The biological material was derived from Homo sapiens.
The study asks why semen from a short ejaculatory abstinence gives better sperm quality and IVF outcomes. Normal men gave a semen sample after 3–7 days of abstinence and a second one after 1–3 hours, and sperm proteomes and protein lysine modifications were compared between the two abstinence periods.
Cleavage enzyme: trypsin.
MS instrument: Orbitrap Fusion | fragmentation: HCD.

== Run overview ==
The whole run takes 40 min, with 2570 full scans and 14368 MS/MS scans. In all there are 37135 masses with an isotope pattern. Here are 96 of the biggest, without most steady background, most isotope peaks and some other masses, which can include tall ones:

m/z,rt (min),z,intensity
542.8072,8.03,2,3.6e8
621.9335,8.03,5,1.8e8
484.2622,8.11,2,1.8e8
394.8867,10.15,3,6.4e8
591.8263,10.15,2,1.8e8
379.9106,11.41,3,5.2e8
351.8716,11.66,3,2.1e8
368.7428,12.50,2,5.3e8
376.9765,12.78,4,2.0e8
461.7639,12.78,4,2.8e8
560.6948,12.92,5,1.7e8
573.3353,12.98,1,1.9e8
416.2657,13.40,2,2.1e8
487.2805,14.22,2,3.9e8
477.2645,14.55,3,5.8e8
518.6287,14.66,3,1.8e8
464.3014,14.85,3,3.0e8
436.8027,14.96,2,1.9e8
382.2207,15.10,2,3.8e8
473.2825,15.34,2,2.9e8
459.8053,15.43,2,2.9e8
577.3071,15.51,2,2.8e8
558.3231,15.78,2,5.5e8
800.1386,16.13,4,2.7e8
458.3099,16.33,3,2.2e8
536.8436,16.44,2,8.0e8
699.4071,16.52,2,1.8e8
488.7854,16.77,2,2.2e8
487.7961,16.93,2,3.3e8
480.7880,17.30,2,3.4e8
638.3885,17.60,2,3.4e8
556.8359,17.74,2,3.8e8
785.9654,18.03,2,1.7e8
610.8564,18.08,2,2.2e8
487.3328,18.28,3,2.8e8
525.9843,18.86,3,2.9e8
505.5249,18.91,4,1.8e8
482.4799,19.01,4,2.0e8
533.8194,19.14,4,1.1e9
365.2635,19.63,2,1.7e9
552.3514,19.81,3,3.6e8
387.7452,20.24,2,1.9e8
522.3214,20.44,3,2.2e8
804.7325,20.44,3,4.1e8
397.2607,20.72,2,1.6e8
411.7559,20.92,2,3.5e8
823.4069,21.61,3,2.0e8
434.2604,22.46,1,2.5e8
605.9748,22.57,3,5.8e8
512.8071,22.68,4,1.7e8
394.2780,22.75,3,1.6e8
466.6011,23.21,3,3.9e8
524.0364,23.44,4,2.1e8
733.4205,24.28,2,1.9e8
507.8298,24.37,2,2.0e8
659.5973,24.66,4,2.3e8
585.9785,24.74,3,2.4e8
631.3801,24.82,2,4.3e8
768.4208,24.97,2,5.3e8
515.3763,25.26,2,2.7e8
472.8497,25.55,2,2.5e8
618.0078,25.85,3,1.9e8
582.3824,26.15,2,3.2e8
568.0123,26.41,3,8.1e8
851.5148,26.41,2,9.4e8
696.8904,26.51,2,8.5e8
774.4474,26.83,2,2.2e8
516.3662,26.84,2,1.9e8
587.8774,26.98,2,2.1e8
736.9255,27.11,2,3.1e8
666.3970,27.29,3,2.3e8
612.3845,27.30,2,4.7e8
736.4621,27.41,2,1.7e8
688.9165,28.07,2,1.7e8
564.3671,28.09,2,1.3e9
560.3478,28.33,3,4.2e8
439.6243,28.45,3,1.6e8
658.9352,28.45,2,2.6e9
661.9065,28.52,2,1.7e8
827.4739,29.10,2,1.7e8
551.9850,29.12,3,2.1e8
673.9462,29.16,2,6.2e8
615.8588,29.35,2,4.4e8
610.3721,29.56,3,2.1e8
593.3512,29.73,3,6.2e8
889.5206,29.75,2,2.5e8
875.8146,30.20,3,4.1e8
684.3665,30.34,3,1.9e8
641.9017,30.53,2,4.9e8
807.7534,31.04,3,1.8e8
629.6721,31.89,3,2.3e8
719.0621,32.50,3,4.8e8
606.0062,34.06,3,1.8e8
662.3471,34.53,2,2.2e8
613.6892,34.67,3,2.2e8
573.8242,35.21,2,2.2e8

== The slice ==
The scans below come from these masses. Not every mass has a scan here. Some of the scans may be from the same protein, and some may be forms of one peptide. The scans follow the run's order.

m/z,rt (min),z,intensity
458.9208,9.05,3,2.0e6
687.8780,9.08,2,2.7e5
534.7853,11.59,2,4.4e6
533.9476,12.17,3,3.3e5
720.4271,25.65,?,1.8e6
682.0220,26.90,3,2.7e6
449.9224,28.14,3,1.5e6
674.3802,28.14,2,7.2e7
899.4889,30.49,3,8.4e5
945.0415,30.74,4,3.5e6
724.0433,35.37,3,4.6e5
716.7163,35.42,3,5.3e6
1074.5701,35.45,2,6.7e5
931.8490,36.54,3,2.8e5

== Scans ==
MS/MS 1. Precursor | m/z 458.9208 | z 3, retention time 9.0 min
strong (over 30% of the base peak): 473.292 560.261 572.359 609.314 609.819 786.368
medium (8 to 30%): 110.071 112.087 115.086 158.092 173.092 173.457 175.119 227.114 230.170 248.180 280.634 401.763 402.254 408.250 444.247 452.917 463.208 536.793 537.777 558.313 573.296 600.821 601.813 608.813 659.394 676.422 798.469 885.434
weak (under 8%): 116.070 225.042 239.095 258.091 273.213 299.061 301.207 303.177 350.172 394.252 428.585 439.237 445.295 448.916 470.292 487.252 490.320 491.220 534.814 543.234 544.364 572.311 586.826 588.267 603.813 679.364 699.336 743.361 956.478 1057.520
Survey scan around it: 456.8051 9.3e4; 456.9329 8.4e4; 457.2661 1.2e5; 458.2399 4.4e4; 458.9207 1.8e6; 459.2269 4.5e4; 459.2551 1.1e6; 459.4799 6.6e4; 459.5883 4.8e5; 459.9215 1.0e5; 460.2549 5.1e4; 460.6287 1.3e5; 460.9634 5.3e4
Match: [TMT6plex]-ATAVSRPC[Carbamidomethyl]AGR
Confidence in the match: 0.99
Labelled peaks: 112.087 (imm(R-NH3)), 158.092 (y1-NH3), 173.092 (internal-TA), 175.119 (y1), 230.170 (cleaved tag), 258.091 (internal-PC[Carbamidomethyl]), 273.213 (a1), 280.634 (y5++), 301.207 (b1), 303.177 (y3), 350.172 (y6-NH3++), 402.254 (b2), 408.250 (b6++), 445.295 (a3), 452.917 (p-H2O+++), 463.208 (y4), 473.292 (b3), 487.252 (y9++), 536.793 (b8++), 537.777 (y10++), 543.234 (y5-NH3), 544.364 (a4), 560.261 (y5), 572.311 (b9++), 572.359 (b4), 600.821 (b10++), 659.394 (b5), 699.336 (y6-NH3), 786.368 (y7-NH3), 798.469 (b6-NH3), 885.434 (y8-NH3), 956.478 (y9-NH3), 1057.520 (y10-NH3)

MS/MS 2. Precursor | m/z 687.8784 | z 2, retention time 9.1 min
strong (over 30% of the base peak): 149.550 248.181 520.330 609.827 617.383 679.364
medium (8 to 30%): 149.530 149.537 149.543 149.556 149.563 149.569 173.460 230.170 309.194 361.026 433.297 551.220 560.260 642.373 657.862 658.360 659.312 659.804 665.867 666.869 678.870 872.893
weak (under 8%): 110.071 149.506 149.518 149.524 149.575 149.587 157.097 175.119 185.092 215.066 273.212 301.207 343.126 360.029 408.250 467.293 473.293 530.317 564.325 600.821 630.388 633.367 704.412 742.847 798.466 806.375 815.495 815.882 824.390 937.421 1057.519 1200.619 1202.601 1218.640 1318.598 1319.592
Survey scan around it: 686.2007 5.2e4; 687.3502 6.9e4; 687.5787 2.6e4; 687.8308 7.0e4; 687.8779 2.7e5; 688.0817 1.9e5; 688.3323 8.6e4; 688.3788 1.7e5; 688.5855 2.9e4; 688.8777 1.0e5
The same neutral mass as scan 1, in a different charge state and at about the same time. Recurring here: that scan's b1, b3, b6++, b10++, y1 and y5.
Match: [TMT6plex]-ATAVSRPC[Carbamidomethyl]AGR
Confidence in the match: 0.90
Labelled peaks: 175.119 (y1), 230.170 (cleaved tag), 273.212 (a1), 301.207 (b1), 408.250 (b6++), 473.293 (b3), 560.260 (y5), 600.821 (b10++), 678.870 (p-H2O++), 679.364 (p-NH3++), 798.466 (b6-NH3), 815.495 (b6), 1057.519 (y10-NH3)

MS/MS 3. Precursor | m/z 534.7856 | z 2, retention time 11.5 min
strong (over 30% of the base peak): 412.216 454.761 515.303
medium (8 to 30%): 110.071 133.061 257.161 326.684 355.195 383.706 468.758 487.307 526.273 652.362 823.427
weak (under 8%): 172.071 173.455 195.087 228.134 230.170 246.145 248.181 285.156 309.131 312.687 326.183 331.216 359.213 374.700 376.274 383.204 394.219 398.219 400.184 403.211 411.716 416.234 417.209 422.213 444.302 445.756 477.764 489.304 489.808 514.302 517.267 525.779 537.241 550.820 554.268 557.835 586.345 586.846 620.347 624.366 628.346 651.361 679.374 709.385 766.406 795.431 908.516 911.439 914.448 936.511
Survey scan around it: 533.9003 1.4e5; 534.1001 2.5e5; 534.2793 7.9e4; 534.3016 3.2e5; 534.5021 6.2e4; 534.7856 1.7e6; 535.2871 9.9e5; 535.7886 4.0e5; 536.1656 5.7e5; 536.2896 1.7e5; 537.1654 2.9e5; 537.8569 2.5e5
Match: [TMT6plex]-EGVHGGGLN
Confidence in the match: 0.99
Labelled peaks: 110.071 (imm(H)), 133.061 (y1), 172.071 (internal-GGG), 195.087 (internal-HG), 228.134 (y2-H2O), 230.170 (cleaved tag), 246.145 (y2), 285.156 (y3-H2O), 309.131 (internal-HGGG), 326.684 (b4++), 331.216 (a1), 355.195 (b5++), 359.213 (b1), 374.700 (b6-H2O++), 383.706 (b6++), 398.219 (b2-H2O), 400.184 (y5-NH3), 403.211 (b7-H2O++), 412.216 (b7++), 416.234 (b2), 417.209 (y5), 468.758 (b8++), 487.307 (a3), 515.303 (b3), 525.779 (p-H2O++), 526.273 (p-NH3++), 537.241 (y6-NH3), 554.268 (y6), 624.366 (a4), 652.362 (b4), 709.385 (b5), 766.406 (b6), 795.431 (a7), 823.427 (b7), 908.516 (a8), 936.511 (b8)

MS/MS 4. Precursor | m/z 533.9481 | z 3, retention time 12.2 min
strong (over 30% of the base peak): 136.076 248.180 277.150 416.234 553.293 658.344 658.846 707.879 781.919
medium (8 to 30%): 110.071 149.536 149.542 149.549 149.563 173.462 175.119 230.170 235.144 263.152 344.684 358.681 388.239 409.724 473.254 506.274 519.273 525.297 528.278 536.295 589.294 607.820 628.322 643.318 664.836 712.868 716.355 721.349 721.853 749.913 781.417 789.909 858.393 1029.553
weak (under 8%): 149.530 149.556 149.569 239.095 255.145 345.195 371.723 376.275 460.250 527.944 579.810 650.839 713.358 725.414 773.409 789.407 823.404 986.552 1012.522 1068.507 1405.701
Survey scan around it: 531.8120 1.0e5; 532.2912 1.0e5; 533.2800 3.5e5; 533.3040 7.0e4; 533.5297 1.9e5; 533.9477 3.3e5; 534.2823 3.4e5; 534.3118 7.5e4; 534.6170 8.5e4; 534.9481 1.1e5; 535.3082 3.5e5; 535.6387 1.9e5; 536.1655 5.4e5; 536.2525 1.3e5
Match: [TMT6plex]-DQLRPGDESTPR
Confidence in the match: 0.90
Labelled peaks: 175.119 (y1), 230.170 (cleaved tag), 255.145 (y2-NH3), 345.195 (b1), 371.723 (b4++), 460.250 (y4), 473.254 (b2), 506.274 (b7++), 527.944 (p-H2O+++), 528.278 (p-H2O+++ isotope), 589.294 (y5), 628.322 (y11++), 664.836 (b10++), 713.358 (b11++), 725.414 (b4-NH3), 858.393 (y8)

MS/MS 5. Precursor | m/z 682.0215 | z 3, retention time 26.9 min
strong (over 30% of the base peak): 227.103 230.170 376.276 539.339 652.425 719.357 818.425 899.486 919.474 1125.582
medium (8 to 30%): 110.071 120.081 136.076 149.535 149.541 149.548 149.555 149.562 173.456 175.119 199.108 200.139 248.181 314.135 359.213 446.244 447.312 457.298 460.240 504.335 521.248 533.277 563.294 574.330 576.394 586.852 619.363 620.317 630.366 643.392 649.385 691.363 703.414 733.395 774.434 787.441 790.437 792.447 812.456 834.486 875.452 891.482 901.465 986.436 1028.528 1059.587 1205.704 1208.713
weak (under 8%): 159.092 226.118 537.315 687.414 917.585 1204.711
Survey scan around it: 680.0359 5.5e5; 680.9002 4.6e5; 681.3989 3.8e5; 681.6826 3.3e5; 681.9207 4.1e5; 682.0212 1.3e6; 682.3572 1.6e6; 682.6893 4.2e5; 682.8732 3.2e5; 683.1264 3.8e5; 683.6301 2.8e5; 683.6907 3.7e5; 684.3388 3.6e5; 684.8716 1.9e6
Match: [TMT6plex]-ESSWVTPESC[Carbamidomethyl]LYK[TMT6plex]
Confidence in the match: 0.99
Labelled peaks: 136.076 (imm(Y)), 159.092 (imm(W)), 199.108 (internal-TP), 227.103 (internal-PE), 230.170 (cleaved tag), 314.135 (internal-PES), 359.213 (b1), 376.276 (y1), 446.244 (b2), 533.277 (b3), 539.339 (y2), 563.294 (y7++), 652.425 (y3), 691.363 (a4), 719.357 (b4), 812.456 (y4), 818.425 (b5), 891.482 (a6), 899.486 (y5), 901.465 (b6-H2O), 919.474 (b6), 1028.528 (y6), 1125.582 (y7)

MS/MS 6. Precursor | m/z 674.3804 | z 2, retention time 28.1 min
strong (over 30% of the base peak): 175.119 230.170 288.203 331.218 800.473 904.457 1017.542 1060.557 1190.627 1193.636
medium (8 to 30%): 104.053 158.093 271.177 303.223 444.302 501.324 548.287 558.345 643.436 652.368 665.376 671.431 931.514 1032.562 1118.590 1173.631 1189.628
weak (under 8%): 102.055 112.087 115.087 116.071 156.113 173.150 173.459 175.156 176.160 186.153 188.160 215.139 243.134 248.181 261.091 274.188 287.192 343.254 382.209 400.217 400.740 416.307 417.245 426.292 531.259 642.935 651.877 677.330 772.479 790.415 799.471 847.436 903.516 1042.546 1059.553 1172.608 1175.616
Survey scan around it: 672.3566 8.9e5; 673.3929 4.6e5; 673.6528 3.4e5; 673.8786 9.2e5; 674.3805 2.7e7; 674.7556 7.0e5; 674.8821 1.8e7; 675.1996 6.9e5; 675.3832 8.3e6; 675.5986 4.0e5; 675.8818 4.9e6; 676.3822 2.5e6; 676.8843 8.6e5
Match: [TMT6plex]-TLGGLEMELR
Confidence in the match: 0.99
Labelled peaks: 102.055 (imm(E)), 104.053 (imm(M)), 112.087 (imm(R-NH3)), 158.093 (y1-NH3), 175.119 (y1), 215.139 (internal-LE-CO), 230.170 (cleaved tag), 243.134 (internal-LE), 261.091 (internal-EM), 271.177 (y2-NH3), 288.203 (y2), 303.223 (a1), 331.218 (b1), 400.217 (y3-NH3), 416.307 (a2), 417.245 (y3), 426.292 (b2-H2O), 444.302 (b2), 501.324 (b3), 531.259 (y4-NH3), 548.287 (y4), 558.345 (b4), 643.436 (a5), 665.376 (p-H2O++), 671.431 (b5), 677.330 (y5), 772.479 (a6), 790.415 (y6), 800.473 (b6), 847.436 (y7), 903.516 (a7), 904.457 (y8), 931.514 (b7), 1017.542 (y9), 1032.562 (a8), 1042.546 (b8-H2O), 1060.557 (b8), 1173.631 (b9)

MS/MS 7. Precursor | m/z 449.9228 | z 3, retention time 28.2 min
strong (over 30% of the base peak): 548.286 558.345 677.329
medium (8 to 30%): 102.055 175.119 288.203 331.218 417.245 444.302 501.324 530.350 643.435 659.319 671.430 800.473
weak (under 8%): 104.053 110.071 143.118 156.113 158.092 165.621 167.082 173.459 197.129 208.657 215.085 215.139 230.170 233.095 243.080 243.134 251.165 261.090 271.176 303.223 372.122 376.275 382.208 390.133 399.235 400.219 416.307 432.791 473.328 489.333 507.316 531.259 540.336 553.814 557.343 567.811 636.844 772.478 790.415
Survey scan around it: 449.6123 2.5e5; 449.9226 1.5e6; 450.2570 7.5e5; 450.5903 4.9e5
Same neutral mass as scan 6, at another charge and at about the same time. Shared peaks include that scan's b5, b6, y1, y2, y3, y4, y5 and y6.
Match: [TMT6plex]-TLGGLEMELR
Confidence in the match: 0.99
Labelled peaks: 102.055 (imm(E)), 104.053 (imm(M)), 158.092 (y1-NH3), 175.119 (y1), 215.139 (internal-LE-CO), 230.170 (cleaved tag), 233.095 (internal-EM-CO), 243.080 (internal-EM-H2O), 243.134 (internal-LE), 261.090 (internal-EM), 271.176 (y2-NH3), 288.203 (y2), 303.223 (a1), 331.218 (b1), 372.122 (internal-EME-H2O), 390.133 (internal-EME), 399.235 (y3-H2O), 400.219 (y3-NH3), 416.307 (a2), 417.245 (y3), 444.302 (b2), 473.328 (a3), 501.324 (b3), 530.350 (a4), 531.259 (y4-NH3), 540.336 (b4-H2O), 548.286 (y4), 558.345 (b4), 643.435 (a5), 659.319 (y5-H2O), 671.430 (b5), 677.329 (y5), 772.478 (a6), 790.415 (y6), 800.473 (b6)

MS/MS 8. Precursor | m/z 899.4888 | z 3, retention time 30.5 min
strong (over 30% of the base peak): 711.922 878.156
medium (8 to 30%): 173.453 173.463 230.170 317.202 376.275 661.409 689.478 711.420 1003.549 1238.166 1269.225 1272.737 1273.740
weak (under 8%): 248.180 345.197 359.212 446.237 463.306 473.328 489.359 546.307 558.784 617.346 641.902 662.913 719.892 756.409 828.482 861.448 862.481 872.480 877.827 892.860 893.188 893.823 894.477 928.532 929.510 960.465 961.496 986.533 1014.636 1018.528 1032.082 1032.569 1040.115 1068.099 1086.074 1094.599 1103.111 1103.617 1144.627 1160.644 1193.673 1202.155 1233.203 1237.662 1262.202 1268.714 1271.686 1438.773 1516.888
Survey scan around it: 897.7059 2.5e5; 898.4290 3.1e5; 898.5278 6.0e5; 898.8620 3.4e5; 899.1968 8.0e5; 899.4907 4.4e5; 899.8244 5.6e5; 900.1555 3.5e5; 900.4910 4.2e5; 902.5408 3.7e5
Match: [TMT6plex]-DM[Oxidation]AAFNERPIIFALSNPTSK[TMT6plex]
Confidence in the match: 0.99
Labelled peaks: 230.170 (cleaved tag), 317.202 (a1), 345.197 (b1), 376.275 (y1), 463.306 (y2), 661.409 (y4), 828.482 (y13-NH3++), 861.448 (b13++), 862.481 (y6), 878.156 (p-CH4SO+++), 960.465 (b7-CH4SO), 961.496 (b15++), 1018.528 (b16++), 1032.082 (y16++), 1094.599 (y18-NH3++), 1103.111 (y18++), 1103.617 (y18++ isotope), 1193.673 (y9), 1516.888 (y12)
Apparently also in the isolation window: [TMT6plex]-STQAPLIIRPDSGNPLDTVLK[TMT6plex]/3 at m/z 898.53, with 489.359 (y2), 546.307 (b3), 617.346 (b4), 689.478 (y4), 1014.636 (y7), 1272.737 (y10)

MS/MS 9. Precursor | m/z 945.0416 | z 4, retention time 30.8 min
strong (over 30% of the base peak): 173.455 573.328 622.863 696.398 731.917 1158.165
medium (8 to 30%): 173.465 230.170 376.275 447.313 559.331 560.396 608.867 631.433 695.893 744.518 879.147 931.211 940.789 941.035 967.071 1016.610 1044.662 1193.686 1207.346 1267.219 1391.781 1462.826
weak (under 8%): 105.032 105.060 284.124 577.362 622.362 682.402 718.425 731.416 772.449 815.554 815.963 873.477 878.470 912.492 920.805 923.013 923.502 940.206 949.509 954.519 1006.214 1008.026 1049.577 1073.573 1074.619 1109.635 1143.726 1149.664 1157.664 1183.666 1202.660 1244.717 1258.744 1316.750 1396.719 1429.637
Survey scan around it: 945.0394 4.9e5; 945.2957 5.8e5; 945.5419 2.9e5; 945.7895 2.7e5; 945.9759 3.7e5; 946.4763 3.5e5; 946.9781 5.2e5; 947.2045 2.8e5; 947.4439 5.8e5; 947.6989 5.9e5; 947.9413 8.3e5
Match: [TMT6plex]-K[TMT6plex]LGNNC[Carbamidomethyl]VFAPADVTSEK[TMT6plex]DVQTALALAK[TMT6plex]
Confidence in the match: 0.99
Labelled peaks: 230.170 (cleaved tag), 284.124 (internal-PAD), 376.275 (y1), 447.313 (y2), 560.396 (y3), 573.328 (b6++), 622.863 (b7++), 631.433 (y4), 696.398 (b8++), 731.917 (b9++), 744.518 (y5), 772.449 (y18+++), 815.554 (y6), 815.963 (b11++), 873.477 (b12++), 923.013 (b13++), 940.789 (p-NH3++++), 941.035 (p-NH3++++ isotope), 954.519 (b20+++), 967.071 (y14++), 1016.610 (y15++), 1044.662 (y8), 1049.577 (b23+++), 1109.635 (y17++), 1143.726 (y9), 1149.664 (y18-NH3++), 1158.165 (y18++), 1193.686 (y19++), 1244.717 (b7), 1258.744 (y10), 1267.219 (y20++), 1316.750 (y21++), 1391.781 (b8), 1462.826 (b9)

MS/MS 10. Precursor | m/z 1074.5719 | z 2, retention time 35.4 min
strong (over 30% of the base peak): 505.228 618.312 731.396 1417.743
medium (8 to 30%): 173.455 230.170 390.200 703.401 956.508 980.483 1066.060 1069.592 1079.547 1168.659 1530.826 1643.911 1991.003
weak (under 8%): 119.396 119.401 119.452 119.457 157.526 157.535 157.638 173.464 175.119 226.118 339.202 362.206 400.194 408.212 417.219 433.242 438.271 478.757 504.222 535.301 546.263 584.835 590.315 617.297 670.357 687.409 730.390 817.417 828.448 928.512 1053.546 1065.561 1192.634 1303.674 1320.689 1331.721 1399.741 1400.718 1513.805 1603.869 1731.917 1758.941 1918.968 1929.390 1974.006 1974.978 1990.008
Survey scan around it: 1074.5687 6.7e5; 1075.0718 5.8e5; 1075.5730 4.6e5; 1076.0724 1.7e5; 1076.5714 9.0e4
Match: [TMT6plex]-C[Carbamidomethyl]DILPQLVYSLAEQNR
Confidence in the match: 0.99
Labelled peaks: 175.119 (y1), 226.118 (internal-PQ), 230.170 (cleaved tag), 339.202 (internal-LPQ), 362.206 (a1), 390.200 (b1), 400.194 (y3-NH3), 417.219 (y3), 438.271 (internal-PQLV), 505.228 (b2), 546.263 (y4), 590.315 (a3), 617.297 (y5), 618.312 (b3), 703.401 (a4), 730.390 (y6), 731.396 (b4), 817.417 (y7), 828.448 (b5), 928.512 (a6), 956.508 (b6), 980.483 (y8), 1065.561 (p-H2O++), 1066.060 (p-NH3++), 1069.592 (b7), 1079.547 (y9), 1168.659 (b8), 1192.634 (y10), 1303.674 (y11-NH3), 1320.689 (y11), 1331.721 (b9), 1399.741 (y12-H2O), 1417.743 (y12), 1530.826 (y13), 1643.911 (y14), 1731.917 (b13), 1758.941 (y15), 1974.006 (b15)

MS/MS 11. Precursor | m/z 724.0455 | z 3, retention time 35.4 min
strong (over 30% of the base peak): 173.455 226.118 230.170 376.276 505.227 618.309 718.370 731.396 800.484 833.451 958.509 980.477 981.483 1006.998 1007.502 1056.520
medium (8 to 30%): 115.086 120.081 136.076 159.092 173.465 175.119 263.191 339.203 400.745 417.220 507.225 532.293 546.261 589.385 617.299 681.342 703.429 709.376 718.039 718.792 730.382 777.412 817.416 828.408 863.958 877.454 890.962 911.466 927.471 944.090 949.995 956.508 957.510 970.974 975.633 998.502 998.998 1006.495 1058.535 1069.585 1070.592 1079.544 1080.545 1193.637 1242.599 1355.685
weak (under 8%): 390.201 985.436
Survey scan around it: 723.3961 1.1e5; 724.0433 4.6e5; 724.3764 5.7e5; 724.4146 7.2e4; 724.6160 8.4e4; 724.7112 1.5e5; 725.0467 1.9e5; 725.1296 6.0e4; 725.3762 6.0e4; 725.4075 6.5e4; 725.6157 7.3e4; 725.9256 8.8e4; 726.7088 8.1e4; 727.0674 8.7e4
Match: no reliable match

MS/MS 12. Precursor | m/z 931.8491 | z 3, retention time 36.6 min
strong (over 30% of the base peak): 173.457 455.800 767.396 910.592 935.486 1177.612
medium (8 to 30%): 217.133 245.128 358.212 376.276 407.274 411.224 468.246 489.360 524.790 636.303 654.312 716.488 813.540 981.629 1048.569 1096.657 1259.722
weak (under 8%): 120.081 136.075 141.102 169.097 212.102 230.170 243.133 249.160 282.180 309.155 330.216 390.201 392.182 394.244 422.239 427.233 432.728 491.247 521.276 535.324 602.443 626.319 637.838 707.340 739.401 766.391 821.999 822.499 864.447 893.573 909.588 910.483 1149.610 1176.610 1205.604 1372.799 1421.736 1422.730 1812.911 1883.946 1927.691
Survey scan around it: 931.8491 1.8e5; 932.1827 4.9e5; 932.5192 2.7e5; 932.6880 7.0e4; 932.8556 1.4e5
Match: [TMT6plex]-C[Carbamidomethyl]TYLPALEPFLYDAPPNILK[TMT6plex]
Confidence in the match: 0.99
Labelled peaks: 120.081 (imm(F)), 136.075 (imm(Y)), 141.102 (internal-PA-CO), 169.097 (internal-PA), 212.102 (internal-PN), 217.133 (internal-PF-CO), 230.170 (cleaved tag), 243.133 (internal-LE), 245.128 (internal-PF), 282.180 (internal-LPA), 309.155 (internal-PPN), 358.212 (internal-PFL), 376.276 (y1), 390.201 (b1), 392.182 (internal-LYD), 407.274 (y5++), 411.224 (internal-PALE), 422.239 (internal-PPNI), 455.800 (y6++), 489.360 (y2), 491.247 (b2), 521.276 (internal-PFLY), 535.324 (internal-PPNIL), 602.443 (y3), 626.319 (a3), 636.303 (b3-H2O), 654.312 (b3), 707.340 (internal-PFLYDA), 716.488 (y4), 739.401 (a4), 767.396 (b4), 813.540 (y5), 864.447 (b5), 893.573 (y6-NH3), 910.592 (y6), 935.486 (b6), 981.629 (y7), 1048.569 (b7), 1096.657 (y8), 1149.610 (a8), 1177.612 (b8), 1259.722 (y9), 1372.799 (y10), 1421.736 (b10), 1422.730 (b10 isotope), 1812.911 (b13), 1883.946 (b14)

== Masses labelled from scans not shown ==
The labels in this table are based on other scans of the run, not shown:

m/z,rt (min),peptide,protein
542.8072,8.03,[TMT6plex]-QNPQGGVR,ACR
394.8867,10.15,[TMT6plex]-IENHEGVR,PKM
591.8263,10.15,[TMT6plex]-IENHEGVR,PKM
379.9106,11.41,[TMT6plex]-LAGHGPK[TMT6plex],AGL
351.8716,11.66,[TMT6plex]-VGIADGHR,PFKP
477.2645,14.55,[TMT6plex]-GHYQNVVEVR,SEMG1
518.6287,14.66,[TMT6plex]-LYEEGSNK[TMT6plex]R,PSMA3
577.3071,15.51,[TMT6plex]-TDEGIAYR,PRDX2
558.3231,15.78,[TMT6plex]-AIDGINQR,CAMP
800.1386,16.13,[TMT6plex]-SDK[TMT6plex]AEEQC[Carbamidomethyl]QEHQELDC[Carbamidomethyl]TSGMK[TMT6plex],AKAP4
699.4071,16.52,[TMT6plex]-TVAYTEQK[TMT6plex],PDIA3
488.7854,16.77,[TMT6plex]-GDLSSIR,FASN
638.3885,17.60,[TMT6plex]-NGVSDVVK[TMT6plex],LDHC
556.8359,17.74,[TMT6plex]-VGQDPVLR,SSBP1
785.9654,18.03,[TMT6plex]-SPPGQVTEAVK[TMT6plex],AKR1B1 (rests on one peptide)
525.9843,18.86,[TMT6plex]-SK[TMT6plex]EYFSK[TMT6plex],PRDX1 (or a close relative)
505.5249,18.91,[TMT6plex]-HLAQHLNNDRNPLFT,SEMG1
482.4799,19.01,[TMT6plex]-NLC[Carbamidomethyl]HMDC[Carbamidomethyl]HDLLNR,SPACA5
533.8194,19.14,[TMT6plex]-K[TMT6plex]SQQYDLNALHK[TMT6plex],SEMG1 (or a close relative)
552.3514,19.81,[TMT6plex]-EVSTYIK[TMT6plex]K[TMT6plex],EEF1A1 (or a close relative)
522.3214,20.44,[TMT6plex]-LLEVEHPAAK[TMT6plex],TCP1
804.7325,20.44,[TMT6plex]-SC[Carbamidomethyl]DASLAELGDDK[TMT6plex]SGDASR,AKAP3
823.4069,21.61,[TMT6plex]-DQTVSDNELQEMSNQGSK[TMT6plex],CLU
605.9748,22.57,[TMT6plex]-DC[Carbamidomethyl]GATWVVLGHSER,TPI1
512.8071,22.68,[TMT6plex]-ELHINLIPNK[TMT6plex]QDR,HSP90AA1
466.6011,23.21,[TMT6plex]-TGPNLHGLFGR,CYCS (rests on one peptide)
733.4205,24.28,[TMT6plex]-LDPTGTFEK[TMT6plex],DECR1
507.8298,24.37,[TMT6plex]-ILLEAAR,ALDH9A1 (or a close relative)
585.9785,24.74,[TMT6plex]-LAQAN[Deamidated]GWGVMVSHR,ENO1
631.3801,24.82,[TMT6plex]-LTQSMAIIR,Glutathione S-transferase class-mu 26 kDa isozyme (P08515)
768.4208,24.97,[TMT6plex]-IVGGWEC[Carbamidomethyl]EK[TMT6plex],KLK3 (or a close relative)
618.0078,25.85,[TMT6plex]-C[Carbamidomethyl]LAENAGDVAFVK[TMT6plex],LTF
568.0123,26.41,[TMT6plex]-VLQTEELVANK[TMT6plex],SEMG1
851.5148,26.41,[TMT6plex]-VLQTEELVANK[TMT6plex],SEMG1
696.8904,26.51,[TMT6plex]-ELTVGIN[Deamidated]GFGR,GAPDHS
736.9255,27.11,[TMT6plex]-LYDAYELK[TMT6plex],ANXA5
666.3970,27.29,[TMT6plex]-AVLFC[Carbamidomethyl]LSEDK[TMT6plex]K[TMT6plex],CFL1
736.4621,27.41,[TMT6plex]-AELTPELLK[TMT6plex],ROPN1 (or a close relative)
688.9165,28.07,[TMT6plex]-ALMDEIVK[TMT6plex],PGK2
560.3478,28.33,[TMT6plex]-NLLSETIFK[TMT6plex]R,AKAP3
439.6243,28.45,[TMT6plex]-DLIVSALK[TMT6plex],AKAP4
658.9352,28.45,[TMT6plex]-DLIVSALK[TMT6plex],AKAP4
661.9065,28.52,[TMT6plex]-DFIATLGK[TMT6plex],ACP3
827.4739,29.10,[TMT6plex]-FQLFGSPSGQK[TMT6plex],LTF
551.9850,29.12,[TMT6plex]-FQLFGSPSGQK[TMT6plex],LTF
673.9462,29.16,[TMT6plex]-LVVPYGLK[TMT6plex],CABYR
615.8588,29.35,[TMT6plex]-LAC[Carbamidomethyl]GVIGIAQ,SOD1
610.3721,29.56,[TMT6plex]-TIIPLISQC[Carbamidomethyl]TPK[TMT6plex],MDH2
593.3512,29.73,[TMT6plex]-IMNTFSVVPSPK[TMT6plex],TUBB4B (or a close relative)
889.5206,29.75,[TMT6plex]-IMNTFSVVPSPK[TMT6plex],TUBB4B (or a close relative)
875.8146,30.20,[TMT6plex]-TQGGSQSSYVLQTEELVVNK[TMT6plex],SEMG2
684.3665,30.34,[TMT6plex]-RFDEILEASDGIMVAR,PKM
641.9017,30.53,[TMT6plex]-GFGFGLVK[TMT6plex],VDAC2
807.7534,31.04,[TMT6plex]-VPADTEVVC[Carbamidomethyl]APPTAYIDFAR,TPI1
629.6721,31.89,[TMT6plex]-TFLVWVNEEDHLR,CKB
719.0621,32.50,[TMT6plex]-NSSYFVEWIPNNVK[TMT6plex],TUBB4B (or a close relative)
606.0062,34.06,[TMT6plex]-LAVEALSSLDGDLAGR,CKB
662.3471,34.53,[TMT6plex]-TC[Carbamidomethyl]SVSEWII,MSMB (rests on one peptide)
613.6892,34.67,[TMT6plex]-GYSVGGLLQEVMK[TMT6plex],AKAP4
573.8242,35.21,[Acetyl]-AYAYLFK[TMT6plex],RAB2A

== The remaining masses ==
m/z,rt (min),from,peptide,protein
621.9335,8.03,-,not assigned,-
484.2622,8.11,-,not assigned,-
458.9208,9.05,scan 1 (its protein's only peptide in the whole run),[TMT6plex]-ATAVSRPC[Carbamidomethyl]AGR,NDC1 (rests on one peptide)
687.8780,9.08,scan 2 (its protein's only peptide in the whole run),[TMT6plex]-ATAVSRPC[Carbamidomethyl]AGR,NDC1 (rests on one peptide)
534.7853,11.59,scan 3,[TMT6plex]-EGVHGGGLN,PFN2
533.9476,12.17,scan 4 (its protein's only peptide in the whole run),[TMT6plex]-DQLRPGDESTPR,CRACD (rests on one peptide)
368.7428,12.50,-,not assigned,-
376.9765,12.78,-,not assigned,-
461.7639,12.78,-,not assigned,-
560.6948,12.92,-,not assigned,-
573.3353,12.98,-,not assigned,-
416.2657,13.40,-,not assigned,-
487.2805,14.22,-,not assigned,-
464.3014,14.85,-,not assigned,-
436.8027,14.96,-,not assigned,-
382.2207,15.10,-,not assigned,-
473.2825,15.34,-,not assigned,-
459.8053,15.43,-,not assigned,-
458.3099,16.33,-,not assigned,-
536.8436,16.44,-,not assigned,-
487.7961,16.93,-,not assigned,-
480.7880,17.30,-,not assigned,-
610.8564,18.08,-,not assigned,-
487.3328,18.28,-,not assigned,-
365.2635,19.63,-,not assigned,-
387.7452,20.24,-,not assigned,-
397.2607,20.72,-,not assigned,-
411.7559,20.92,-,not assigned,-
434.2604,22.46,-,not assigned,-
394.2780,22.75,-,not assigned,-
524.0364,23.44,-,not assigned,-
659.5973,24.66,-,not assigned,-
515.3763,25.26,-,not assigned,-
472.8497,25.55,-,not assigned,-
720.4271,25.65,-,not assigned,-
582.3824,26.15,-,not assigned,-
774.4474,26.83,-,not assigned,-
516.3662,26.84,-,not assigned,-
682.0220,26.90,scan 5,[TMT6plex]-ESSWVTPESC[Carbamidomethyl]LYK[TMT6plex],IQGAP2
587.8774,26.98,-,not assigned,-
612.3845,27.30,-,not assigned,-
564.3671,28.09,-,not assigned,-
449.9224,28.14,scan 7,[TMT6plex]-TLGGLEMELR,HYOU1
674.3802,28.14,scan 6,[TMT6plex]-TLGGLEMELR,HYOU1
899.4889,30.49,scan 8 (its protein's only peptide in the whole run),[TMT6plex]-DM[Oxidation]AAFNERPIIFALSNPTSK[TMT6plex],ME1 (rests on one peptide)
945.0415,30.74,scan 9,[TMT6plex]-K[TMT6plex]LGNNC[Carbamidomethyl]VFAPADVTSEK[TMT6plex]DVQTALALAK[TMT6plex],HSD17B10
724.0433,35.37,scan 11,not assigned,-
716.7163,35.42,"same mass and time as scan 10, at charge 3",[TMT6plex]-C[Carbamidomethyl]DILPQLVYSLAEQNR,SPAG6
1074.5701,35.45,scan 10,[TMT6plex]-C[Carbamidomethyl]DILPQLVYSLAEQNR,SPAG6
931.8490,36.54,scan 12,[TMT6plex]-C[Carbamidomethyl]TYLPALEPFLYDAPPNILK[TMT6plex],SPAG6

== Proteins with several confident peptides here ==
- Scans 10 and 12: 2 peptides of Sperm-associated antigen 6 (SPAG6, O75602). These scans cover residues 82-97 and 411-430 of its 509 residues.